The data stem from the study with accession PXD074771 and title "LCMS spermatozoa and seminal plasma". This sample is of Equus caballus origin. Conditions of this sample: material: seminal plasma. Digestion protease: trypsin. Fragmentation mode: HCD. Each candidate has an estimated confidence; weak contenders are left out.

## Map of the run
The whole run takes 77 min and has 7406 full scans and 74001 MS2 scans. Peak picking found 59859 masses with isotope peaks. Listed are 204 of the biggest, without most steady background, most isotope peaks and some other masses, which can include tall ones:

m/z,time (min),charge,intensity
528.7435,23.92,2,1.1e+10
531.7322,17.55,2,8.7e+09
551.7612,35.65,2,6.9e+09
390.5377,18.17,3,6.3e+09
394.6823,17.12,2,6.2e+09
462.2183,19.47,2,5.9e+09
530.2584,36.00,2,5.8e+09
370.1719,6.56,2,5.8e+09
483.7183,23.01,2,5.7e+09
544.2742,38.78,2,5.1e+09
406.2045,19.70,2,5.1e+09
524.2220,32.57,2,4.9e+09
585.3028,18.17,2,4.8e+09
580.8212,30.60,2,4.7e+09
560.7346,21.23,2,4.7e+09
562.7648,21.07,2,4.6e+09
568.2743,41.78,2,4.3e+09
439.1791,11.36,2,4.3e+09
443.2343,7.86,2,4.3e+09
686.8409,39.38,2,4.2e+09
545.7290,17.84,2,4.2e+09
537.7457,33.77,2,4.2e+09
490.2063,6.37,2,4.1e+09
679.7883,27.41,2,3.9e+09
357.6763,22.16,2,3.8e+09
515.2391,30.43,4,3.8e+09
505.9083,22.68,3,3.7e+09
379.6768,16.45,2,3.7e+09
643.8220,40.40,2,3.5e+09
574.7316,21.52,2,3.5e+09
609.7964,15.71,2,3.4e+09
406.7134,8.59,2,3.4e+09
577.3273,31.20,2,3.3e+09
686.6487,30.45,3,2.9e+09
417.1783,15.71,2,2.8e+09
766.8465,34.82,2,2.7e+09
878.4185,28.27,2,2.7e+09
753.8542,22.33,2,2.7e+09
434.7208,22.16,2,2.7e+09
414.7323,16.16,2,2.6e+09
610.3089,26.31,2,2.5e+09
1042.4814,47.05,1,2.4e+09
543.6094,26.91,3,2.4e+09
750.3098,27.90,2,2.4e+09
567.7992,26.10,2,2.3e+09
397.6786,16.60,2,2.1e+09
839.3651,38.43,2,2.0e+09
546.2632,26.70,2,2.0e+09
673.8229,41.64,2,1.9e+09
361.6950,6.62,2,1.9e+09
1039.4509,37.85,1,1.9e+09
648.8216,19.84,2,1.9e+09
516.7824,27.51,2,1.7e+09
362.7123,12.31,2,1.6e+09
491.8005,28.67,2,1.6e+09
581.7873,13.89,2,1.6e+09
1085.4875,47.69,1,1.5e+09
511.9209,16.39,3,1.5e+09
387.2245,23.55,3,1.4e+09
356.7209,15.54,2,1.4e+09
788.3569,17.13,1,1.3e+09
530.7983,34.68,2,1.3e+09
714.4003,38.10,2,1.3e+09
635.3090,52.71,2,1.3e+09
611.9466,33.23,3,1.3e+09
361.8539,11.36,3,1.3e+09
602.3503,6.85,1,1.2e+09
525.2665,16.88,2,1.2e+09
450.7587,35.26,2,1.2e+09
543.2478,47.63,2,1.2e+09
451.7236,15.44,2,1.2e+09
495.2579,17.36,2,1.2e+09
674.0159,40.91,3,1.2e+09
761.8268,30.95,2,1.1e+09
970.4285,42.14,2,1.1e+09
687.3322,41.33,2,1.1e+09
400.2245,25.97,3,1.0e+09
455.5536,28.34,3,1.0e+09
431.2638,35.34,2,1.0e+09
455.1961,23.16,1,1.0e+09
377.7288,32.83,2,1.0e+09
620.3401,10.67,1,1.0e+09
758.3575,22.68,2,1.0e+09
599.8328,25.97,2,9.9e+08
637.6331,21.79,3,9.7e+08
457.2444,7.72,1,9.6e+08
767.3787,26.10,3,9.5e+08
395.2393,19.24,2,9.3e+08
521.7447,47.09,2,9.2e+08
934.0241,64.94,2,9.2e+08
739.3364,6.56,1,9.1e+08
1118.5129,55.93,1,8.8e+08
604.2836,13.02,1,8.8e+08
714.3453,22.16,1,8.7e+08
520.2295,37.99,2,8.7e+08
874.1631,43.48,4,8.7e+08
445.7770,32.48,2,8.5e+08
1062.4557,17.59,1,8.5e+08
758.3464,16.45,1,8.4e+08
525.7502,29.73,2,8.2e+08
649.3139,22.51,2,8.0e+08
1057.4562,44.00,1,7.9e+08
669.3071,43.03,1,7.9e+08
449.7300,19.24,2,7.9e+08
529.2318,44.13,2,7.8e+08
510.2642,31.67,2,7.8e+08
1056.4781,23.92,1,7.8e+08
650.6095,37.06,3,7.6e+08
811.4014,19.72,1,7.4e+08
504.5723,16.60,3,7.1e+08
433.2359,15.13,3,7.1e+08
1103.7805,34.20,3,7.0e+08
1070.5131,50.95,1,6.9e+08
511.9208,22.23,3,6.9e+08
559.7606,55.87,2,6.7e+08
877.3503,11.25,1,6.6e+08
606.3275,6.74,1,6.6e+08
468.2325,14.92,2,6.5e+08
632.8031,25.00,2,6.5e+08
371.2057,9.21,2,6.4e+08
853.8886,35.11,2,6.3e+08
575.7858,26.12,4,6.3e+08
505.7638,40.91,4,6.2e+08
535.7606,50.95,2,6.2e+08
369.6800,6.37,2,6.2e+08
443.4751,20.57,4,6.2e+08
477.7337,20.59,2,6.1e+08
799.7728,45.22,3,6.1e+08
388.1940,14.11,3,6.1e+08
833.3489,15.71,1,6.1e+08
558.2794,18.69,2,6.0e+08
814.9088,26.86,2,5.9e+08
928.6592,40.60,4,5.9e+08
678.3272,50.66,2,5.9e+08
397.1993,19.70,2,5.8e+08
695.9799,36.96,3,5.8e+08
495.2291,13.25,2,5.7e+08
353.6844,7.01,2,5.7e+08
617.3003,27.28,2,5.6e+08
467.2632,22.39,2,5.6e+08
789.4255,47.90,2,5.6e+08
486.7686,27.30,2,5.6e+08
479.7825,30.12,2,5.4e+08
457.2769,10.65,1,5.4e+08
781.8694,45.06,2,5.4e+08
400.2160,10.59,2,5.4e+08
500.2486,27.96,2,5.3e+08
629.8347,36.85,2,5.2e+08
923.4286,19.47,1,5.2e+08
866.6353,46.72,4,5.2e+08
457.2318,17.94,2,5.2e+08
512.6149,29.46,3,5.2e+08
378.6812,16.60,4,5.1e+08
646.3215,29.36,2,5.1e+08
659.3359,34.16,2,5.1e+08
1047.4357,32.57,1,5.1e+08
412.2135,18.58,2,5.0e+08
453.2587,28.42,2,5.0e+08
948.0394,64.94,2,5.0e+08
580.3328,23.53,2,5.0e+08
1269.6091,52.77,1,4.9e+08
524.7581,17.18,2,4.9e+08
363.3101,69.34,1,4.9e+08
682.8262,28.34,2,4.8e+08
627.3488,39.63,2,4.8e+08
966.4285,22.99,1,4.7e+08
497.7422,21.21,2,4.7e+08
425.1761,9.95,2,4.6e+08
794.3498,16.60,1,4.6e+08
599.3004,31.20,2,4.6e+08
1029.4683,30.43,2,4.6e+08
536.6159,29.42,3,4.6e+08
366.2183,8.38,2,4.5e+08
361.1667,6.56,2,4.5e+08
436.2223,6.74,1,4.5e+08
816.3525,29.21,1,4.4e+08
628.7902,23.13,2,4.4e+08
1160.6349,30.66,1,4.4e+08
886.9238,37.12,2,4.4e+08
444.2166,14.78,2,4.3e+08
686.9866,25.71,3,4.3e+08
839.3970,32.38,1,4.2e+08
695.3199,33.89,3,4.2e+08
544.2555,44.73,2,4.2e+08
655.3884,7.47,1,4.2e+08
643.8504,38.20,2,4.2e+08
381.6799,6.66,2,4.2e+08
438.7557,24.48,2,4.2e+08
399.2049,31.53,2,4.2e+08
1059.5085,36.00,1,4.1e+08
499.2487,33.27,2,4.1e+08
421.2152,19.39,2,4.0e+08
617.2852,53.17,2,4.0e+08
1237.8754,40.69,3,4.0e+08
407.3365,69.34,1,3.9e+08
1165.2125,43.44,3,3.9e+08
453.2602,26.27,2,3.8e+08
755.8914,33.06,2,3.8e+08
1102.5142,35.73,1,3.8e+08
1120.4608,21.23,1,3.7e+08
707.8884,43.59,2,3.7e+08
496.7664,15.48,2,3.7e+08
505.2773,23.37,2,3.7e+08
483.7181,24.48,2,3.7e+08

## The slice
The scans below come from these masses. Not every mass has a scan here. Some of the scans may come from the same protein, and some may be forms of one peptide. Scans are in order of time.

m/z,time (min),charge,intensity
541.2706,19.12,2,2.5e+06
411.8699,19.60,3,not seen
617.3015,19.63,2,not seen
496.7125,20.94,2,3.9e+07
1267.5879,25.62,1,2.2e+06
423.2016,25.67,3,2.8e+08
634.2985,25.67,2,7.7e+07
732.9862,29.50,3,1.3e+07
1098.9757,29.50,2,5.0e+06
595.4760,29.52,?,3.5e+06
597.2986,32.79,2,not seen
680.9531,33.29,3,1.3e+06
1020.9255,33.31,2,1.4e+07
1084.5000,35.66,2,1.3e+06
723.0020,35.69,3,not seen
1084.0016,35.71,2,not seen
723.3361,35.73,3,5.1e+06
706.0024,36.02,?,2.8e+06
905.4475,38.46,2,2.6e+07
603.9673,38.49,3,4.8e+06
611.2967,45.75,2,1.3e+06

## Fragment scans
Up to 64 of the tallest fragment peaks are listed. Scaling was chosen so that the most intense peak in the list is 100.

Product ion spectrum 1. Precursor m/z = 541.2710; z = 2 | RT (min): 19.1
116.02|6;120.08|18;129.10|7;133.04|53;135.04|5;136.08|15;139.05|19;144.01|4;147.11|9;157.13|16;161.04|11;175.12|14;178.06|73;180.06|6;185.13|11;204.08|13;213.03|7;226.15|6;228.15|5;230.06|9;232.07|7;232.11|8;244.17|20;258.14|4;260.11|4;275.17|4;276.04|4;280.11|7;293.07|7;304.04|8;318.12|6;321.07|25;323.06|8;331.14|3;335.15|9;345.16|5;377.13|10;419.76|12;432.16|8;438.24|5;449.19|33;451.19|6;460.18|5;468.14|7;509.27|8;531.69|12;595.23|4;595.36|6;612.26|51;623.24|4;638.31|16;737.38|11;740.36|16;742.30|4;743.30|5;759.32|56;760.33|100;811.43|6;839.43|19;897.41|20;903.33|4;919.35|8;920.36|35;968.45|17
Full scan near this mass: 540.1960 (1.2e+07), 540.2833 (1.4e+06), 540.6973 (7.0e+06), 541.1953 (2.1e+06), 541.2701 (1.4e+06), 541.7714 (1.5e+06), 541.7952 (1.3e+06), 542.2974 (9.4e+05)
Peak identities:
y1 147.11
y2 275.17
y3 438.24
y4 509.27
y5 638.31
y6 737.38
y7 897.41
y8 968.45
b2 185.13
b3 345.16
y1-H2O 129.10
y2-NH3 258.14
a2 157.13
Imm-C(cam) 133.04
Imm-Y 136.08
Leading candidate: IAC[+57.0215]VEAYQK
Match probability: 0.99
From: Serine peptidase inhibitor, Kunitz type 4 (SPINT4, A0A5F5PRM3)

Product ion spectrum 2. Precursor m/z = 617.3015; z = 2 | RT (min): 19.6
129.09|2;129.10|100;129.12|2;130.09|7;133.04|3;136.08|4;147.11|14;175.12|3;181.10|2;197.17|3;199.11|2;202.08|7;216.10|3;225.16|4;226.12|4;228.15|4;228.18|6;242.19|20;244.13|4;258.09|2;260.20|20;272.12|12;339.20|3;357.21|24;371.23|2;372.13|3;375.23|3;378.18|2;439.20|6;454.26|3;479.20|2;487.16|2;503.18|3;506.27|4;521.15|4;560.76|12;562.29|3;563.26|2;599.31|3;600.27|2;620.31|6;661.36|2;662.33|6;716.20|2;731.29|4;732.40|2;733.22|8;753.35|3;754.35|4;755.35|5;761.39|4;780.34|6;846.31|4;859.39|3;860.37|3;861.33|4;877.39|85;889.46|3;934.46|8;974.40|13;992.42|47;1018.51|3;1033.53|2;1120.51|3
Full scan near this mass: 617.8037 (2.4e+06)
Peak identities:
y1 147.11
y2 260.20
y3 375.23
y4 506.27
y5 620.31
y6 780.34
y7 877.39
y7^2+ 439.20
y8 992.42
y9 1120.51
y9^2+ 560.76
b2 242.19
b3 357.21
b4 454.26
b7 859.39
b8 974.40
y1-H2O 129.10
y1-NH3 130.09
y7-NH3 860.37
b2-NH3 225.16
b3-H2O 339.20
b8-NH3^2+ 479.20
int(KD) 244.13
int(PC[+57.0215]) 258.09
int(DPC[+57.0215]N) 487.16
int(PC[+57.0215]NM) 503.18
int(C[+57.0215]NMD) 521.15
int(PC[+57.0215]NMDL) 731.29
Imm-C(cam) 133.04
Leading candidate: LKDPC[+57.0215]NMDLK
Match probability: 0.99
From: Serine peptidase inhibitor, Kunitz type 4 (SPINT4, A0A5F5PRM3)

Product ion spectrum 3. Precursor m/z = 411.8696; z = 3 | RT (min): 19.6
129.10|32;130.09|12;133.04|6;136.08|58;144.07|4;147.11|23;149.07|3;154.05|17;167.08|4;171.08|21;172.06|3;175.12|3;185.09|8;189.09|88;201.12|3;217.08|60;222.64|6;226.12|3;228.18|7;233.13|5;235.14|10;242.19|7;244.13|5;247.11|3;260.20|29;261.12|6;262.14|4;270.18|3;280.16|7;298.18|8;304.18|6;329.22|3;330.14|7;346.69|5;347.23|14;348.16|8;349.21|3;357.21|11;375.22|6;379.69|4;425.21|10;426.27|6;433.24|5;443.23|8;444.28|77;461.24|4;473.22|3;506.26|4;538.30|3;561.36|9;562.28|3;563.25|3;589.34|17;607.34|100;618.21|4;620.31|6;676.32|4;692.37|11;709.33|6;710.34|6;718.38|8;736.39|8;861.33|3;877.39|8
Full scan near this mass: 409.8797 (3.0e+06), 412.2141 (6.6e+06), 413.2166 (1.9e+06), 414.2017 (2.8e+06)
The same neutral mass as scan 2, in a different charge state and at about the same time. The peaks in common include that scan's b2, b3, y1, y2, y3, y4, y5 and y7.
Peak identities:
y1 147.11
y2 260.20
y3 375.22
y4 506.26
y5 620.31
y7 877.39
b2 242.19
b3 357.21
y1-H2O 129.10
y1-NH3 130.09
a3 329.22
Imm-C(cam) 133.04
Leading candidate: LKDPC[+57.0215]NMDLK
Match probability: 0.90
From: Serine peptidase inhibitor, Kunitz type 4 (SPINT4, A0A5F5PRM3)

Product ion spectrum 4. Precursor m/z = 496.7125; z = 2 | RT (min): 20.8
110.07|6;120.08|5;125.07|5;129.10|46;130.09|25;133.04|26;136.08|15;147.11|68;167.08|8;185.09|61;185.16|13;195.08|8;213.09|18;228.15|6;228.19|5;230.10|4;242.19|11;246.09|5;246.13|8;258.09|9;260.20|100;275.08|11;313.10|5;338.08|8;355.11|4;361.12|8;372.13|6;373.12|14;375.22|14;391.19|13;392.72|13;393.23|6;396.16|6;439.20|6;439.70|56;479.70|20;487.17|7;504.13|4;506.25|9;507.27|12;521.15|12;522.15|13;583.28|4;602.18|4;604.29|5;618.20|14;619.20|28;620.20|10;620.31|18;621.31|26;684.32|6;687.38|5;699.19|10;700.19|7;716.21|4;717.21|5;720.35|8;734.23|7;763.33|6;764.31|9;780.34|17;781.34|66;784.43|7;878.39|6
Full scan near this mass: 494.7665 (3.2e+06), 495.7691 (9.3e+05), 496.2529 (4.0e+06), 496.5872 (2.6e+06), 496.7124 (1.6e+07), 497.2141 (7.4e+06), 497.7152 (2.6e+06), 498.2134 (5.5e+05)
Relative to scan 3, the neutral mass is about 241.18 Da lighter. Recurring here: scan 3's y1, y2, y3 and y5.
Peak identities:
y1 147.11
y2 260.20
y3 375.22
y5 620.31
y6 780.34
y7^2+ 439.20
b2 213.09
b3 373.12
b4 487.17
b5 618.20
y1-H2O 129.10
y1-NH3 130.09
y2-H2O 242.19
b2-H2O 195.08
b3-H2O 355.11
a2 185.09
int(NMD) 361.12
int(PC[+57.0215]N) 372.13
int(C[+57.0215]NMD) 521.15
Imm-C(cam) 133.04
Leading candidate: DPC[+57.0215]NMDLK
Match probability: 0.99
From: Serine peptidase inhibitor, Kunitz type 4 (SPINT4, A0A5F5PRM3)

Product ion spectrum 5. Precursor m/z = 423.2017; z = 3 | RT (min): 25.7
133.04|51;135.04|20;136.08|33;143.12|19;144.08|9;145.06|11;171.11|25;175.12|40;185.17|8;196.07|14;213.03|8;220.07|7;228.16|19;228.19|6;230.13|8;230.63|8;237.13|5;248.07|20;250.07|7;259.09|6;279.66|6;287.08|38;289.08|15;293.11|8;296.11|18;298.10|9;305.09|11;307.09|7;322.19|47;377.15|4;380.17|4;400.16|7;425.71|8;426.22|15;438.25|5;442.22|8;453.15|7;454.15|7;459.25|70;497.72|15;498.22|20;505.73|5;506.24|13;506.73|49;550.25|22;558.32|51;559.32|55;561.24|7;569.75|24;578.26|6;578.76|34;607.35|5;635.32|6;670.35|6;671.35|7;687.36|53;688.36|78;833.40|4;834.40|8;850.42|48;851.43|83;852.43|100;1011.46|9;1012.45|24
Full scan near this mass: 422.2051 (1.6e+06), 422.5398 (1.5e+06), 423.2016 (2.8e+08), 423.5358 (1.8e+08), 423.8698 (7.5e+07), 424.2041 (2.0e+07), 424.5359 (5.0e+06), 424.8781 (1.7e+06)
Peak identities:
y1 175.12
y2 322.19
y3 459.25
y3^2+ 230.13
y4 558.32
y4^2+ 279.66
y5 687.36
y6 850.42
y6^2+ 425.71
y7^2+ 505.73
b2 171.11
y3-NH3 442.22
b4-H2O 400.16
a2 143.12
int(GSC[+57.0215]-H2O) 287.08
int(GSC[+57.0215]) 305.09
int(C[+57.0215]YE) 453.15
Imm-C(cam) 133.04
Imm-Y 136.08
Leading candidate: LGSC[+57.0215]YEVHFR
Match probability: 0.99
From: Serine peptidase inhibitor, Kunitz type 4 (SPINT4, A0A5F5PRM3)

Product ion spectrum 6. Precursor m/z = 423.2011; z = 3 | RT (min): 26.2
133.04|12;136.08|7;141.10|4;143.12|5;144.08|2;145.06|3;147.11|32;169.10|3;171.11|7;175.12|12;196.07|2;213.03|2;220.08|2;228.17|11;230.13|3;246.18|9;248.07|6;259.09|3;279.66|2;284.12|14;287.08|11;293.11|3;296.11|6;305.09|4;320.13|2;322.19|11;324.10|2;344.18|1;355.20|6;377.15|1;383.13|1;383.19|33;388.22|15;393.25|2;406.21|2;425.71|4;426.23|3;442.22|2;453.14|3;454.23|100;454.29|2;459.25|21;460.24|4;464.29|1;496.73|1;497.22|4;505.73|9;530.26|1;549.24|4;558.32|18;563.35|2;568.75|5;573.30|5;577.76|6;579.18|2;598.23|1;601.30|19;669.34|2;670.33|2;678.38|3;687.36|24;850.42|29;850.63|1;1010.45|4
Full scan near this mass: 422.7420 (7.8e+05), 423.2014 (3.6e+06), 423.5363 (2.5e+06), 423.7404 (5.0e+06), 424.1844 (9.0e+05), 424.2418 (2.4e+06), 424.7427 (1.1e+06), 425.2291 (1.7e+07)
The same precursor as scan 5. Shared peaks include that scan's y3, y3^2+, y4, y4^2+, y5, y6, y6^2+ and y7^2+.
Peak identities:
y1 175.12
y2 322.19
y3 459.25
y3^2+ 230.13
y4 558.32
y4^2+ 279.66
y5 687.36
y6 850.42
y6^2+ 425.71
y7 1010.45
y7^2+ 505.73
y8^2+ 549.24
y9^2+ 577.76
b2 171.11
y3-NH3 442.22
y5-NH3 670.33
y7-H2O^2+ 496.73
y7-NH3^2+ 497.22
y9-H2O^2+ 568.75
a2 143.12
int(GSC[+57.0215]-H2O) 287.08
int(GSC[+57.0215]) 305.09
int(C[+57.0215]YE) 453.14
Imm-C(cam) 133.04
Imm-Y 136.08
Leading candidate: LGSC[+57.0215]YEVHFR
Match probability: 0.99
From: Serine peptidase inhibitor, Kunitz type 4 (SPINT4, A0A5F5PRM3)

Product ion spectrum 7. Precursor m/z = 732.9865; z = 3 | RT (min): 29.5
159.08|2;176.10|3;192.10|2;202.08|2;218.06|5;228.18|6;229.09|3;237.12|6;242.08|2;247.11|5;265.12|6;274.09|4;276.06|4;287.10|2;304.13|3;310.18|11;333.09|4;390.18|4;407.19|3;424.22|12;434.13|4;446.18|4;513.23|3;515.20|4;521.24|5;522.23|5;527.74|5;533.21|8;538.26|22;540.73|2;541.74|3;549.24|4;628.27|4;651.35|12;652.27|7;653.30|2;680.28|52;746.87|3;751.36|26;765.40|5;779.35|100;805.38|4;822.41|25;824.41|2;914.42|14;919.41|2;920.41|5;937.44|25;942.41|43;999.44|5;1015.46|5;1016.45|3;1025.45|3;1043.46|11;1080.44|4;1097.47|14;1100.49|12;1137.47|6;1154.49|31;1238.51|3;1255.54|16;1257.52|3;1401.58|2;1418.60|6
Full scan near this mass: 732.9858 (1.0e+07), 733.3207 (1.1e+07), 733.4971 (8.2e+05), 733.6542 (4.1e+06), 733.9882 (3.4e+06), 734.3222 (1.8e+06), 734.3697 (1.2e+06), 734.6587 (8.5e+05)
Peak identities:
y2 310.18
y3 424.22
y4 538.26
y5 651.35
y6 765.40
y7 822.41
y8 937.44
y9 1097.47
y9^2+ 549.24
y10 1154.49
y11 1255.54
y11^2+ 628.27
y12 1418.60
b3 446.18
b4 533.21
b5 680.28
b6 779.35
b6^2+ 390.18
b7 942.41
b8 1043.46
b8^2+ 522.23
b9 1100.49
y3-NH3 407.19
y4-NH3 521.24
y7-NH3 805.38
y8-NH3 920.41
y9-NH3 1080.44
y9-NH3^2+ 540.73
y10-NH3 1137.47
y11-NH3 1238.51
y12-NH3 1401.58
b4-H2O 515.20
b8-H2O 1025.45
b8-H2O^2+ 513.23
b9-H2O^2+ 541.74
a6 751.36
a7 914.42
a8 1015.46
int(TG) 159.08
int(GC[+57.0215]) 218.06
int(NN) 229.09
int(YT-CO) 237.12
int(YT-H2O) 247.11
int(YT) 265.12
int(C[+57.0215]D) 276.06
int(DGN) 287.10
int(GC[+57.0215]D) 333.09
int(TGC[+57.0215]D) 434.13
Leading candidate: RC[+57.0215]ESFVYTGC[+57.0215]DGNLNNYK
Match probability: 0.99
From: Serine peptidase inhibitor, Kunitz type 4 (SPINT4, A0A5F5PRM3)

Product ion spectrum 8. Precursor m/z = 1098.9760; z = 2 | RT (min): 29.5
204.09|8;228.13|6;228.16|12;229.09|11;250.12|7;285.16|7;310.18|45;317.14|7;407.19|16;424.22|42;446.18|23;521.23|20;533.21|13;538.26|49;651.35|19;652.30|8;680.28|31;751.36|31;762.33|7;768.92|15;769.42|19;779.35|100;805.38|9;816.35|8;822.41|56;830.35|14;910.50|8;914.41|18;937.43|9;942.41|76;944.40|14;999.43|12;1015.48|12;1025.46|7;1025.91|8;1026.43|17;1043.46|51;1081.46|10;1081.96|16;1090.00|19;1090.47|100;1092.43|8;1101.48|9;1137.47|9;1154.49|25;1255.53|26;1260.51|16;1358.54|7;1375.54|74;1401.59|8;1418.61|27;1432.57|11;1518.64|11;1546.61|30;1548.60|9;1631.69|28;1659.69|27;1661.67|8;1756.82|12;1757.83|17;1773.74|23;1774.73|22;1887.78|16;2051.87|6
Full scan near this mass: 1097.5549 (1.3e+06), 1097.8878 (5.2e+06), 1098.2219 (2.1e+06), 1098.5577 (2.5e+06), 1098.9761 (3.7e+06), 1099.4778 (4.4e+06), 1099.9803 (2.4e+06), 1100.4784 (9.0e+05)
Same neutral mass as scan 7, in a different charge state and at about the same time. Shared peaks include scan 7's y3, y4, y5, y7, y8, y10, y11 and y12.
Peak identities:
y2 310.18
y3 424.22
y4 538.26
y5 651.35
y7 822.41
y8 937.43
y10 1154.49
y11 1255.53
y12 1418.61
b2 317.14
b3 446.18
b4 533.21
b5 680.28
b6 779.35
b7 942.41
b8 1043.46
b10 1260.51
b11 1375.54
b12 1432.57
b13 1546.61
b14 1659.69
b14^2+ 830.35
b15 1773.74
b16 1887.78
y3-NH3 407.19
y4-NH3 521.23
y7-NH3 805.38
y10-NH3 1137.47
b6-NH3 762.33
b8-H2O 1025.46
b8-NH3 1026.43
a6 751.36
a7 914.41
a14 1631.69
prec-NH3^2+ 1090.47
int(NN) 229.09
int(GNL) 285.16
Leading candidate: RC[+57.0215]ESFVYTGC[+57.0215]DGNLNNYK
Match probability: 0.99
From: Serine peptidase inhibitor, Kunitz type 4 (SPINT4, A0A5F5PRM3)

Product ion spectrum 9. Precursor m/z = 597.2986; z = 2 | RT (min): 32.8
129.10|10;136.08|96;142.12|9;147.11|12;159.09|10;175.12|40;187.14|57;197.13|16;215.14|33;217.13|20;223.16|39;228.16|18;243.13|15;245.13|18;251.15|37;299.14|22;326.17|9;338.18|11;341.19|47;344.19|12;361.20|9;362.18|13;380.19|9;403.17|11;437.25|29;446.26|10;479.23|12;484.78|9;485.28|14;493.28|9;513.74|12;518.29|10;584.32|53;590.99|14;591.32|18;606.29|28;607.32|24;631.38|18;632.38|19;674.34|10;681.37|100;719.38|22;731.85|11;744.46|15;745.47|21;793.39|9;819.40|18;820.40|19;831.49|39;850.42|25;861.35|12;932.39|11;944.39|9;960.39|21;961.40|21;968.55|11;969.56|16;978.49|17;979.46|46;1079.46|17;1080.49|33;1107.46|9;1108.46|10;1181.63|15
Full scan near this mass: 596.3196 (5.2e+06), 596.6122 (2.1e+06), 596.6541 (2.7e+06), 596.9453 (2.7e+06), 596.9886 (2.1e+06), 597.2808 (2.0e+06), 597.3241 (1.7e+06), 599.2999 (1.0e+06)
Peak identities:
y1 147.11
y4 446.26
y5 606.29
y6 719.38
y7 850.42
y8 979.46
b2 215.14
y1-H2O 129.10
b2-H2O 197.13
b3-H2O 326.17
a2 187.14
Leading candidate: LTEMIC[+57.0215]GELK
Match probability: 0.99
From: Serine peptidase inhibitor, Kunitz type 4 (SPINT4, A0A5F5PRM3)
Probably mixed in: HLEINPDHSIIETLR [z=3] - y1 175.12, b2 251.15, b3 380.19, b4 493.28, y4 518.29, b5 607.32, y6 744.46, b7 819.40, y7 831.49, y8 968.55

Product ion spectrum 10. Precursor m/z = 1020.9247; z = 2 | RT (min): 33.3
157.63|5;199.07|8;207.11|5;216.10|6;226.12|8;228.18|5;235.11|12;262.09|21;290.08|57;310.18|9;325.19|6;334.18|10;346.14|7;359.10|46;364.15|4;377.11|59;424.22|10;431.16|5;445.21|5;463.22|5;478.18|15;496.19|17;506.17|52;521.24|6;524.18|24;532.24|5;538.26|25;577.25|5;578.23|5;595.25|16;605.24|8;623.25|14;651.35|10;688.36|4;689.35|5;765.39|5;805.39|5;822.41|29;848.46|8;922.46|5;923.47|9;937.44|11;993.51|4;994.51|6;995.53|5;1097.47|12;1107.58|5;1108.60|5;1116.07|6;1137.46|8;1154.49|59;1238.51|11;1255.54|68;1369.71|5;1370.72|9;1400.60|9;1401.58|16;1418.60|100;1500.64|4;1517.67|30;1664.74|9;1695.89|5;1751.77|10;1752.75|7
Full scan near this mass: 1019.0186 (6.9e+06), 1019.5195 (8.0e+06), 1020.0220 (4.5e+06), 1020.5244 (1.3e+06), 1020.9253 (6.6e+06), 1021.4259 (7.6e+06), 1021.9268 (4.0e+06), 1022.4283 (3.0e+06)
Against scan 8, this peptide measures about 156.10 Da lighter. The peaks in common include that scan's y3, y4, y5, y7, y8, y10, y11 and y12. Moved by the same mass: scan 8's b3 to 290.08 (b2 here), b4 to 377.11 (b3 here), b5 to 524.18 (b4 here), b6 to 623.25 (b5 here).
Peak identities:
y2 310.18
y3 424.22
y4 538.26
y5 651.35
y6 765.39
y7 822.41
y8 937.44
y9 1097.47
y10 1154.49
y11 1255.54
y12 1418.60
y13 1517.67
y14 1664.74
y15 1751.77
b2 290.08
b3 377.11
b4 524.18
b5 623.25
y4-NH3 521.24
y7-NH3 805.39
y10-NH3 1137.46
y11-NH3 1238.51
y12-H2O 1400.60
y12-NH3 1401.58
y13-NH3 1500.64
b3-H2O 359.10
b4-H2O 506.17
b5-H2O 605.24
a2 262.09
a4 496.19
a5 595.25
int(SF-CO) 207.11
int(SF) 235.11
int(SFV) 334.18
int(ESF-H2O) 346.14
int(ESF) 364.15
int(ESFV) 463.22
Leading candidate: C[+57.0215]ESFVYTGC[+57.0215]DGNLNNYK
Match probability: 0.99
From: Serine peptidase inhibitor, Kunitz type 4 (SPINT4, A0A5F5PRM3)

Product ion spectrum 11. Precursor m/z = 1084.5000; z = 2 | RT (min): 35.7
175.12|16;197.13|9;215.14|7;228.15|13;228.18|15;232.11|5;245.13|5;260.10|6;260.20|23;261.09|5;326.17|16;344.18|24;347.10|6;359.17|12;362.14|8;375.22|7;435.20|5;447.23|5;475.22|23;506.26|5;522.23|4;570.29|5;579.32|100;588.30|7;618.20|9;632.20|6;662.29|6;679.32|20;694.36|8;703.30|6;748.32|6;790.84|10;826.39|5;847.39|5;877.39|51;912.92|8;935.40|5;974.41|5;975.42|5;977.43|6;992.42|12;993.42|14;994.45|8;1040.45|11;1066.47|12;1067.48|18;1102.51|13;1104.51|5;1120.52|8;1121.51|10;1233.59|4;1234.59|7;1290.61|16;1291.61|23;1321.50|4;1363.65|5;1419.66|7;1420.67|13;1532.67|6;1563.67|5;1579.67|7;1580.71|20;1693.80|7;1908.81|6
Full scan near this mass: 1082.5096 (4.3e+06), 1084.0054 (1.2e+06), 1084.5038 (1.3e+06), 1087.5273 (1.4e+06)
Peak identities:
y2 260.20
y3 375.22
y4 506.26
y7 877.39
y8 992.42
y9 1120.52
y10 1233.59
y12 1419.66
b2 215.14
b3 344.18
b4 475.22
b5 588.30
b11 1290.61
y8-H2O 974.41
b2-H2O 197.13
b3-H2O 326.17
b5-H2O 570.29
a4 447.23
int(C[+57.0215]GE) 347.10
int(TEM) 362.14
y8-H2O 13C 975.42
y8 13C 993.42
y9 13C 1121.51
y10 13C 1234.59
b11 13C 1291.61
y12 13C 1420.67
Leading candidate: LTEMIC[+57.0215]GELKDPC[+57.0215]NMDLK selected as M+1
Match probability: 0.99
From: Serine peptidase inhibitor, Kunitz type 4 (SPINT4, A0A5F5PRM3)

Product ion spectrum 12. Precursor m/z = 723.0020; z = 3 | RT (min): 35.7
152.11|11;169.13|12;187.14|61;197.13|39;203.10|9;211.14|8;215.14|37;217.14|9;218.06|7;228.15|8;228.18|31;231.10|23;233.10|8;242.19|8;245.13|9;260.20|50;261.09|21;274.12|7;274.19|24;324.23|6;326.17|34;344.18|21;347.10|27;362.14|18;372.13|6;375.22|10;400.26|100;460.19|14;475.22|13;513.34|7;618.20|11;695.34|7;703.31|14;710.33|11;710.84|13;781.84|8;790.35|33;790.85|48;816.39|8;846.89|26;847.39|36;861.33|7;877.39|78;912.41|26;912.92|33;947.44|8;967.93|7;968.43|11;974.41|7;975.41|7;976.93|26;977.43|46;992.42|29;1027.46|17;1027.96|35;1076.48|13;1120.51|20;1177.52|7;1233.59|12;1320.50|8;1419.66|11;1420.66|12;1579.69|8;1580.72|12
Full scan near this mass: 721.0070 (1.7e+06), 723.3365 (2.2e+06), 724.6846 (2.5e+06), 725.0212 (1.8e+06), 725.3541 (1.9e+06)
Compared with scan 2, this peptide measures about 933.40 Da heavier. Recurring here: scan 2's y2, y3, y7, y8 and y9. Shifted by that mass, divided by the ion's charge: that scan's y9^2+ to 1027.46 (y17^2+ here).
Peak identities:
y2 260.20
y3 375.22
y7 877.39
y8 992.42
y9 1120.51
y10 1233.59
y12 1419.66
y12^2+ 710.33
y13 1579.69
y13^2+ 790.35
y14^2+ 846.89
y15^2+ 912.41
y16^2+ 976.93
y17^2+ 1027.46
b2 215.14
b3 344.18
b4 475.22
y2-H2O 242.19
y8-H2O 974.41
y13-NH3^2+ 781.84
y16-H2O^2+ 967.93
y16-NH3^2+ 968.43
b2-H2O 197.13
b3-H2O 326.17
a2 187.14
int(TE-CO) 203.10
int(MI-CO) 217.14
int(C[+57.0215]G) 218.06
int(TE) 231.10
int(EM-CO) 233.10
int(MI) 245.13
int(EM) 261.09
int(IC[+57.0215]) 274.12
int(C[+57.0215]GE) 347.10
int(TEM) 362.14
int(IC[+57.0215]GE) 460.19
int(PC[+57.0215]NMD) 618.20
y12^2+ 13C 710.84
y13^2+ 13C 790.85
y14^2+ 13C 847.39
y15^2+ 13C 912.92
y8-H2O 13C 975.41
y16^2+ 13C 977.43
y17^2+ 13C 1027.96
y12 13C 1420.66
Leading candidate: LTEMIC[+57.0215]GELKDPC[+57.0215]NMDLK
Match probability: 0.99
From: Serine peptidase inhibitor, Kunitz type 4 (SPINT4, A0A5F5PRM3)

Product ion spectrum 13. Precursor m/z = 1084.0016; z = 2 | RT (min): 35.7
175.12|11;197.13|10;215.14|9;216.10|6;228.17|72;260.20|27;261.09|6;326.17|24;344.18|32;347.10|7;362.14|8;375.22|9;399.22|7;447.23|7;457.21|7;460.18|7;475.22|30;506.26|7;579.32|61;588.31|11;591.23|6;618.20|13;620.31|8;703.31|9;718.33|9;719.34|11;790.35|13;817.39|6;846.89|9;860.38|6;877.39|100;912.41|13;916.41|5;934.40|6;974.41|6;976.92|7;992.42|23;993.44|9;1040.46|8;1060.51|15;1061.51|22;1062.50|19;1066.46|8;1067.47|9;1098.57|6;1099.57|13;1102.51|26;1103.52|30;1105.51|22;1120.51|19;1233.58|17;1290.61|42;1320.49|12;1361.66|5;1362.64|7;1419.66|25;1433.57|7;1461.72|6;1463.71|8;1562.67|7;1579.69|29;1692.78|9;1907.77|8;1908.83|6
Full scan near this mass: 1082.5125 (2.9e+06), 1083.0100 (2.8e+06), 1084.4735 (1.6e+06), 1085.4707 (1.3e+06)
The same neutral mass as scan 12, in a different charge state and at about the same time. The peaks in common include scan 12's y9, y10, y12, y13, y13^2+, y14^2+, y15^2+ and y16^2+.
Peak identities:
y2 260.20
y3 375.22
y4 506.26
y5 620.31
y7 877.39
y8 992.42
y9 1120.51
y10 1233.58
y11 1362.64
y12 1419.66
y13 1579.69
y13^2+ 790.35
y14 1692.78
y14^2+ 846.89
y15^2+ 912.41
y16^2+ 976.92
b2 215.14
b3 344.18
b4 475.22
b5 588.31
b8 934.40
b11 1290.61
b16 1907.77
y8-H2O 974.41
y9-H2O 1102.51
y13-NH3 1562.67
b2-H2O 197.13
b3-H2O 326.17
b4-H2O 457.21
a4 447.23
int(EM) 261.09
int(C[+57.0215]GE) 347.10
int(TEM) 362.14
int(IC[+57.0215]GE) 460.18
int(PC[+57.0215]NMD) 618.20
y9-H2O 13C 1103.52
Leading candidate: LTEMIC[+57.0215]GELKDPC[+57.0215]NMDLK
Match probability: 0.99
From: Serine peptidase inhibitor, Kunitz type 4 (SPINT4, A0A5F5PRM3)

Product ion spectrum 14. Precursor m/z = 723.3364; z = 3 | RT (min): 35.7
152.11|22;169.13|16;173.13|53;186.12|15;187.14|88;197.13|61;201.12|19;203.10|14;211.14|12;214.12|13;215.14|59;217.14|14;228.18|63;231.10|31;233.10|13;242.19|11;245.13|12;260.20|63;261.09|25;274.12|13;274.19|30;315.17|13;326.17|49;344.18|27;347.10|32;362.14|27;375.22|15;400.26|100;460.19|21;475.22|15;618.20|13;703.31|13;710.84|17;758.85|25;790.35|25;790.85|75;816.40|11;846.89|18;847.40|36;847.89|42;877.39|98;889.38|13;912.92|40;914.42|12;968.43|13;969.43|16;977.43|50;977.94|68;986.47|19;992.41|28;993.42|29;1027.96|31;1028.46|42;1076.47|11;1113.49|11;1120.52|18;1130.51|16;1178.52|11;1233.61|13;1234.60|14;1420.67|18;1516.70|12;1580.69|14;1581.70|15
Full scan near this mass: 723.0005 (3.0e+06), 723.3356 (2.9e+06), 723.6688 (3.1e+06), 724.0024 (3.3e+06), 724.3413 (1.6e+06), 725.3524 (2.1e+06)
Peak identities:
y2 260.20
y3 375.22
y7 877.39
y8 992.41
y9 1120.52
y10 1233.61
y13^2+ 790.35
y14^2+ 846.89
b2 215.14
b3 344.18
b4 475.22
y2-H2O 242.19
y16-NH3^2+ 968.43
b2-H2O 197.13
b3-H2O 326.17
a2 187.14
int(C[+57.0215]GE) 347.10
int(TEM) 362.14
int(IC[+57.0215]GE) 460.19
int(PC[+57.0215]NMD) 618.20
y13^2+ 13C 790.85
y14^2+ 13C 847.40
y8 13C 993.42
Leading candidate: LTEMIC[+57.0215]GELKDPC[+57.0215]NMDLK selected as M+1
Match probability: 0.99
From: Serine peptidase inhibitor, Kunitz type 4 (SPINT4, A0A5F5PRM3)

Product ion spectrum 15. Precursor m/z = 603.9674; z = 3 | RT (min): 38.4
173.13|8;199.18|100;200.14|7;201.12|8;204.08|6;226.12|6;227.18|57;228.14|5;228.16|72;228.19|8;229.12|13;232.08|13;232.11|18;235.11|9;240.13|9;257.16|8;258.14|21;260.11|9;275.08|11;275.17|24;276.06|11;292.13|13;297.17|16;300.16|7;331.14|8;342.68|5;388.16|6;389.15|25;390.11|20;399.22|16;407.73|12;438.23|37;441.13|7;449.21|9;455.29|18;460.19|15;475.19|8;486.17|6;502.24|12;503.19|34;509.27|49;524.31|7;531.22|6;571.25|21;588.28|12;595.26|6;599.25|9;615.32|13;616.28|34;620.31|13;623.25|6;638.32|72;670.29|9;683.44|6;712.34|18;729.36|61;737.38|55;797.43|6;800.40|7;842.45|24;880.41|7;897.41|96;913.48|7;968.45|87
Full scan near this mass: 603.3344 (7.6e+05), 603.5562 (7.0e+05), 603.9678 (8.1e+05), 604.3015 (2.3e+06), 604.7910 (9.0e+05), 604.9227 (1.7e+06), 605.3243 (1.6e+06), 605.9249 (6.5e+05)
Compared with scan 1, the neutral mass is about 728.35 Da heavier. The peaks in common include scan 1's y2, y3, y4, y5, y6, y7 and y8. Shifted by that mass: that scan's b2 to 913.48 (b8 here).
Peak identities:
y2 275.17
y3 438.23
y4 509.27
y5 638.32
y6 737.38
y7 897.41
y7^2+ 449.21
y8 968.45
b2 227.18
b4 455.29
b5 615.32
b6 729.36
b7 842.45
b8 913.48
y2-H2O 257.16
y2-NH3 258.14
y5-H2O 620.31
b6-NH3 712.34
a2 199.18
int(ID-CO) 201.12
int(AC[+57.0215]-CO) 204.08
int(ID) 229.12
int(AC[+57.0215]) 232.08
int(C[+57.0215]V-CO) 232.11
int(AY) 235.11
int(C[+57.0215]V) 260.11
int(C[+57.0215]N) 275.08
int(DC[+57.0215]) 276.06
int(YQ) 292.13
int(AC[+57.0215]V) 331.14
int(C[+57.0215]NI) 388.16
int(IDC[+57.0215]) 389.15
int(DC[+57.0215]N) 390.11
int(AC[+57.0215]VE) 460.19
int(IIDC[+57.0215]) 502.24
int(IDC[+57.0215]N) 503.19
Leading candidate: LIIDC[+57.0215]NIAC[+57.0215]VEAYQK
Match probability: 0.99
From: Serine peptidase inhibitor, Kunitz type 4 (SPINT4, A0A5F5PRM3)

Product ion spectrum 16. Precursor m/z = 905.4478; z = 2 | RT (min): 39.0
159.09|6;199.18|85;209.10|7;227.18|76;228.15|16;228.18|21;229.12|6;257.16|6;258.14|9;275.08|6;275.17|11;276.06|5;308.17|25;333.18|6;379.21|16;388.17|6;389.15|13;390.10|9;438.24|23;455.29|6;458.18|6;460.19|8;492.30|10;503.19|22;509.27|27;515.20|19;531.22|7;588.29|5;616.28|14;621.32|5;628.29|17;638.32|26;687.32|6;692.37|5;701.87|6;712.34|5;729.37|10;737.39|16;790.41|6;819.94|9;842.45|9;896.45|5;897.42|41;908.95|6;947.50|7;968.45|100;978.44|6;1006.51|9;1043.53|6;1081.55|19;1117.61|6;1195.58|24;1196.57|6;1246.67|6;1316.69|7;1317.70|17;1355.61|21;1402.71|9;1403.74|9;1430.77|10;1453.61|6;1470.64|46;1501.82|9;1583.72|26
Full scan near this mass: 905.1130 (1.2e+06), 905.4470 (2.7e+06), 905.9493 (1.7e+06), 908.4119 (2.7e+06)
The same neutral mass as scan 15, at another charge. Recurring here: scan 15's b7, y2, y3, y4, y5, y6, y7 and y8.
Peak identities:
y2 275.17
y3 438.24
y4 509.27
y5 638.32
y6 737.39
y7 897.42
y8 968.45
y9 1081.55
y10 1195.58
y11 1355.61
y12 1470.64
y13 1583.72
b2 227.18
b4 455.29
b6 729.37
b7 842.45
y2-H2O 257.16
y2-NH3 258.14
y12-NH3 1453.61
b6-NH3 712.34
a2 199.18
prec-H2O^2+ 896.45
int(ID) 229.12
int(C[+57.0215]N) 275.08
int(DC[+57.0215]) 276.06
int(C[+57.0215]NI) 388.17
int(IDC[+57.0215]) 389.15
int(AC[+57.0215]VE) 460.19
int(IDC[+57.0215]N) 503.19
Leading candidate: LIIDC[+57.0215]NIAC[+57.0215]VEAYQK
Match probability: 0.99
From: Serine peptidase inhibitor, Kunitz type 4 (SPINT4, A0A5F5PRM3)

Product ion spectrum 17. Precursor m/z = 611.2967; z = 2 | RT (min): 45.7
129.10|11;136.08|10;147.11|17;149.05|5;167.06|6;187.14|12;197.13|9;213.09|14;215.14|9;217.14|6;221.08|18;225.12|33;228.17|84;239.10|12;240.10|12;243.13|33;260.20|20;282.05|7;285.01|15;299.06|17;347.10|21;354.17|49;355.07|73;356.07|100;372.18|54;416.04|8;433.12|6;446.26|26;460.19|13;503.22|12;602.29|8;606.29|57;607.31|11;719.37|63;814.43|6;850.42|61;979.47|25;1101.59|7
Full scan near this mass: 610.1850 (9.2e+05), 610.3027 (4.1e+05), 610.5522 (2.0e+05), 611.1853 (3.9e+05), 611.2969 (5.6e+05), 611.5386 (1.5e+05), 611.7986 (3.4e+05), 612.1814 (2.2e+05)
Compared with scan 9, the neutral mass is about 28.00 Da heavier. The peaks in common include that scan's y1, y4, y5, y6, y7 and y8. Shifted by that mass: that scan's b2 to 243.13.
Peak identities:
y1 147.11
y2 260.20
y4 446.26
y5 606.29
y6 719.37
y7 850.42
y8 979.47
b2 243.13
b3 372.18
b4 503.22
y1-H2O 129.10
b2-H2O 225.12
b3-H2O 354.17
a2 215.14
prec-H2O^2+ 602.29
int(C[+57.0215]GE) 347.10
Leading candidate: [+27.9949]-LTEMIC[+57.0215]GELK
Match probability: 0.90
From: Serine peptidase inhibitor, Kunitz type 4 (SPINT4, A0A5F5PRM3)

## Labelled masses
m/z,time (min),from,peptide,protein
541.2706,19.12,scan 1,IAC[+57.0215]VEAYQK,SPINT4
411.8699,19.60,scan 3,LKDPC[+57.0215]NMDLK,SPINT4
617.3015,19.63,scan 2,LKDPC[+57.0215]NMDLK,SPINT4
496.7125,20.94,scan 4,DPC[+57.0215]NMDLK,SPINT4
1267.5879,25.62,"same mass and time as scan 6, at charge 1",LGSC[+57.0215]YEVHFR,SPINT4
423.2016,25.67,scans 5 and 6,LGSC[+57.0215]YEVHFR,SPINT4
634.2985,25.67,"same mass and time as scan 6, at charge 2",LGSC[+57.0215]YEVHFR,SPINT4
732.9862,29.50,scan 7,RC[+57.0215]ESFVYTGC[+57.0215]DGNLNNYK,SPINT4
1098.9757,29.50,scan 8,RC[+57.0215]ESFVYTGC[+57.0215]DGNLNNYK,SPINT4
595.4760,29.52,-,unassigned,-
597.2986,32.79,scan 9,LTEMIC[+57.0215]GELK,SPINT4
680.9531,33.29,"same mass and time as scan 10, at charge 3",C[+57.0215]ESFVYTGC[+57.0215]DGNLNNYK,SPINT4
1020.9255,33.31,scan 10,C[+57.0215]ESFVYTGC[+57.0215]DGNLNNYK,SPINT4
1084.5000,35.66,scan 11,LTEMIC[+57.0215]GELKDPC[+57.0215]NMDLK selected as M+1,SPINT4
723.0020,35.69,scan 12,LTEMIC[+57.0215]GELKDPC[+57.0215]NMDLK,SPINT4
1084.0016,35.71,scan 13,LTEMIC[+57.0215]GELKDPC[+57.0215]NMDLK,SPINT4
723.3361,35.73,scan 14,LTEMIC[+57.0215]GELKDPC[+57.0215]NMDLK selected as M+1,SPINT4
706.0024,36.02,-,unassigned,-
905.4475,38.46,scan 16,LIIDC[+57.0215]NIAC[+57.0215]VEAYQK,SPINT4
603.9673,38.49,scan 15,LIIDC[+57.0215]NIAC[+57.0215]VEAYQK,SPINT4
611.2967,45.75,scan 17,[+27.9949]-LTEMIC[+57.0215]GELK,SPINT4

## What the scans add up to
- Scans 1, 2, 3, 4, 5, 6, 7, 8, 9, 10, 11, 12, 13, 14, 15, 16 and 17: 9 peptides of Serine peptidase inhibitor, Kunitz type 4 (SPINT4, A0A5F5PRM3). These scans cover residues 29-56 and 65-97 of its 99 residues.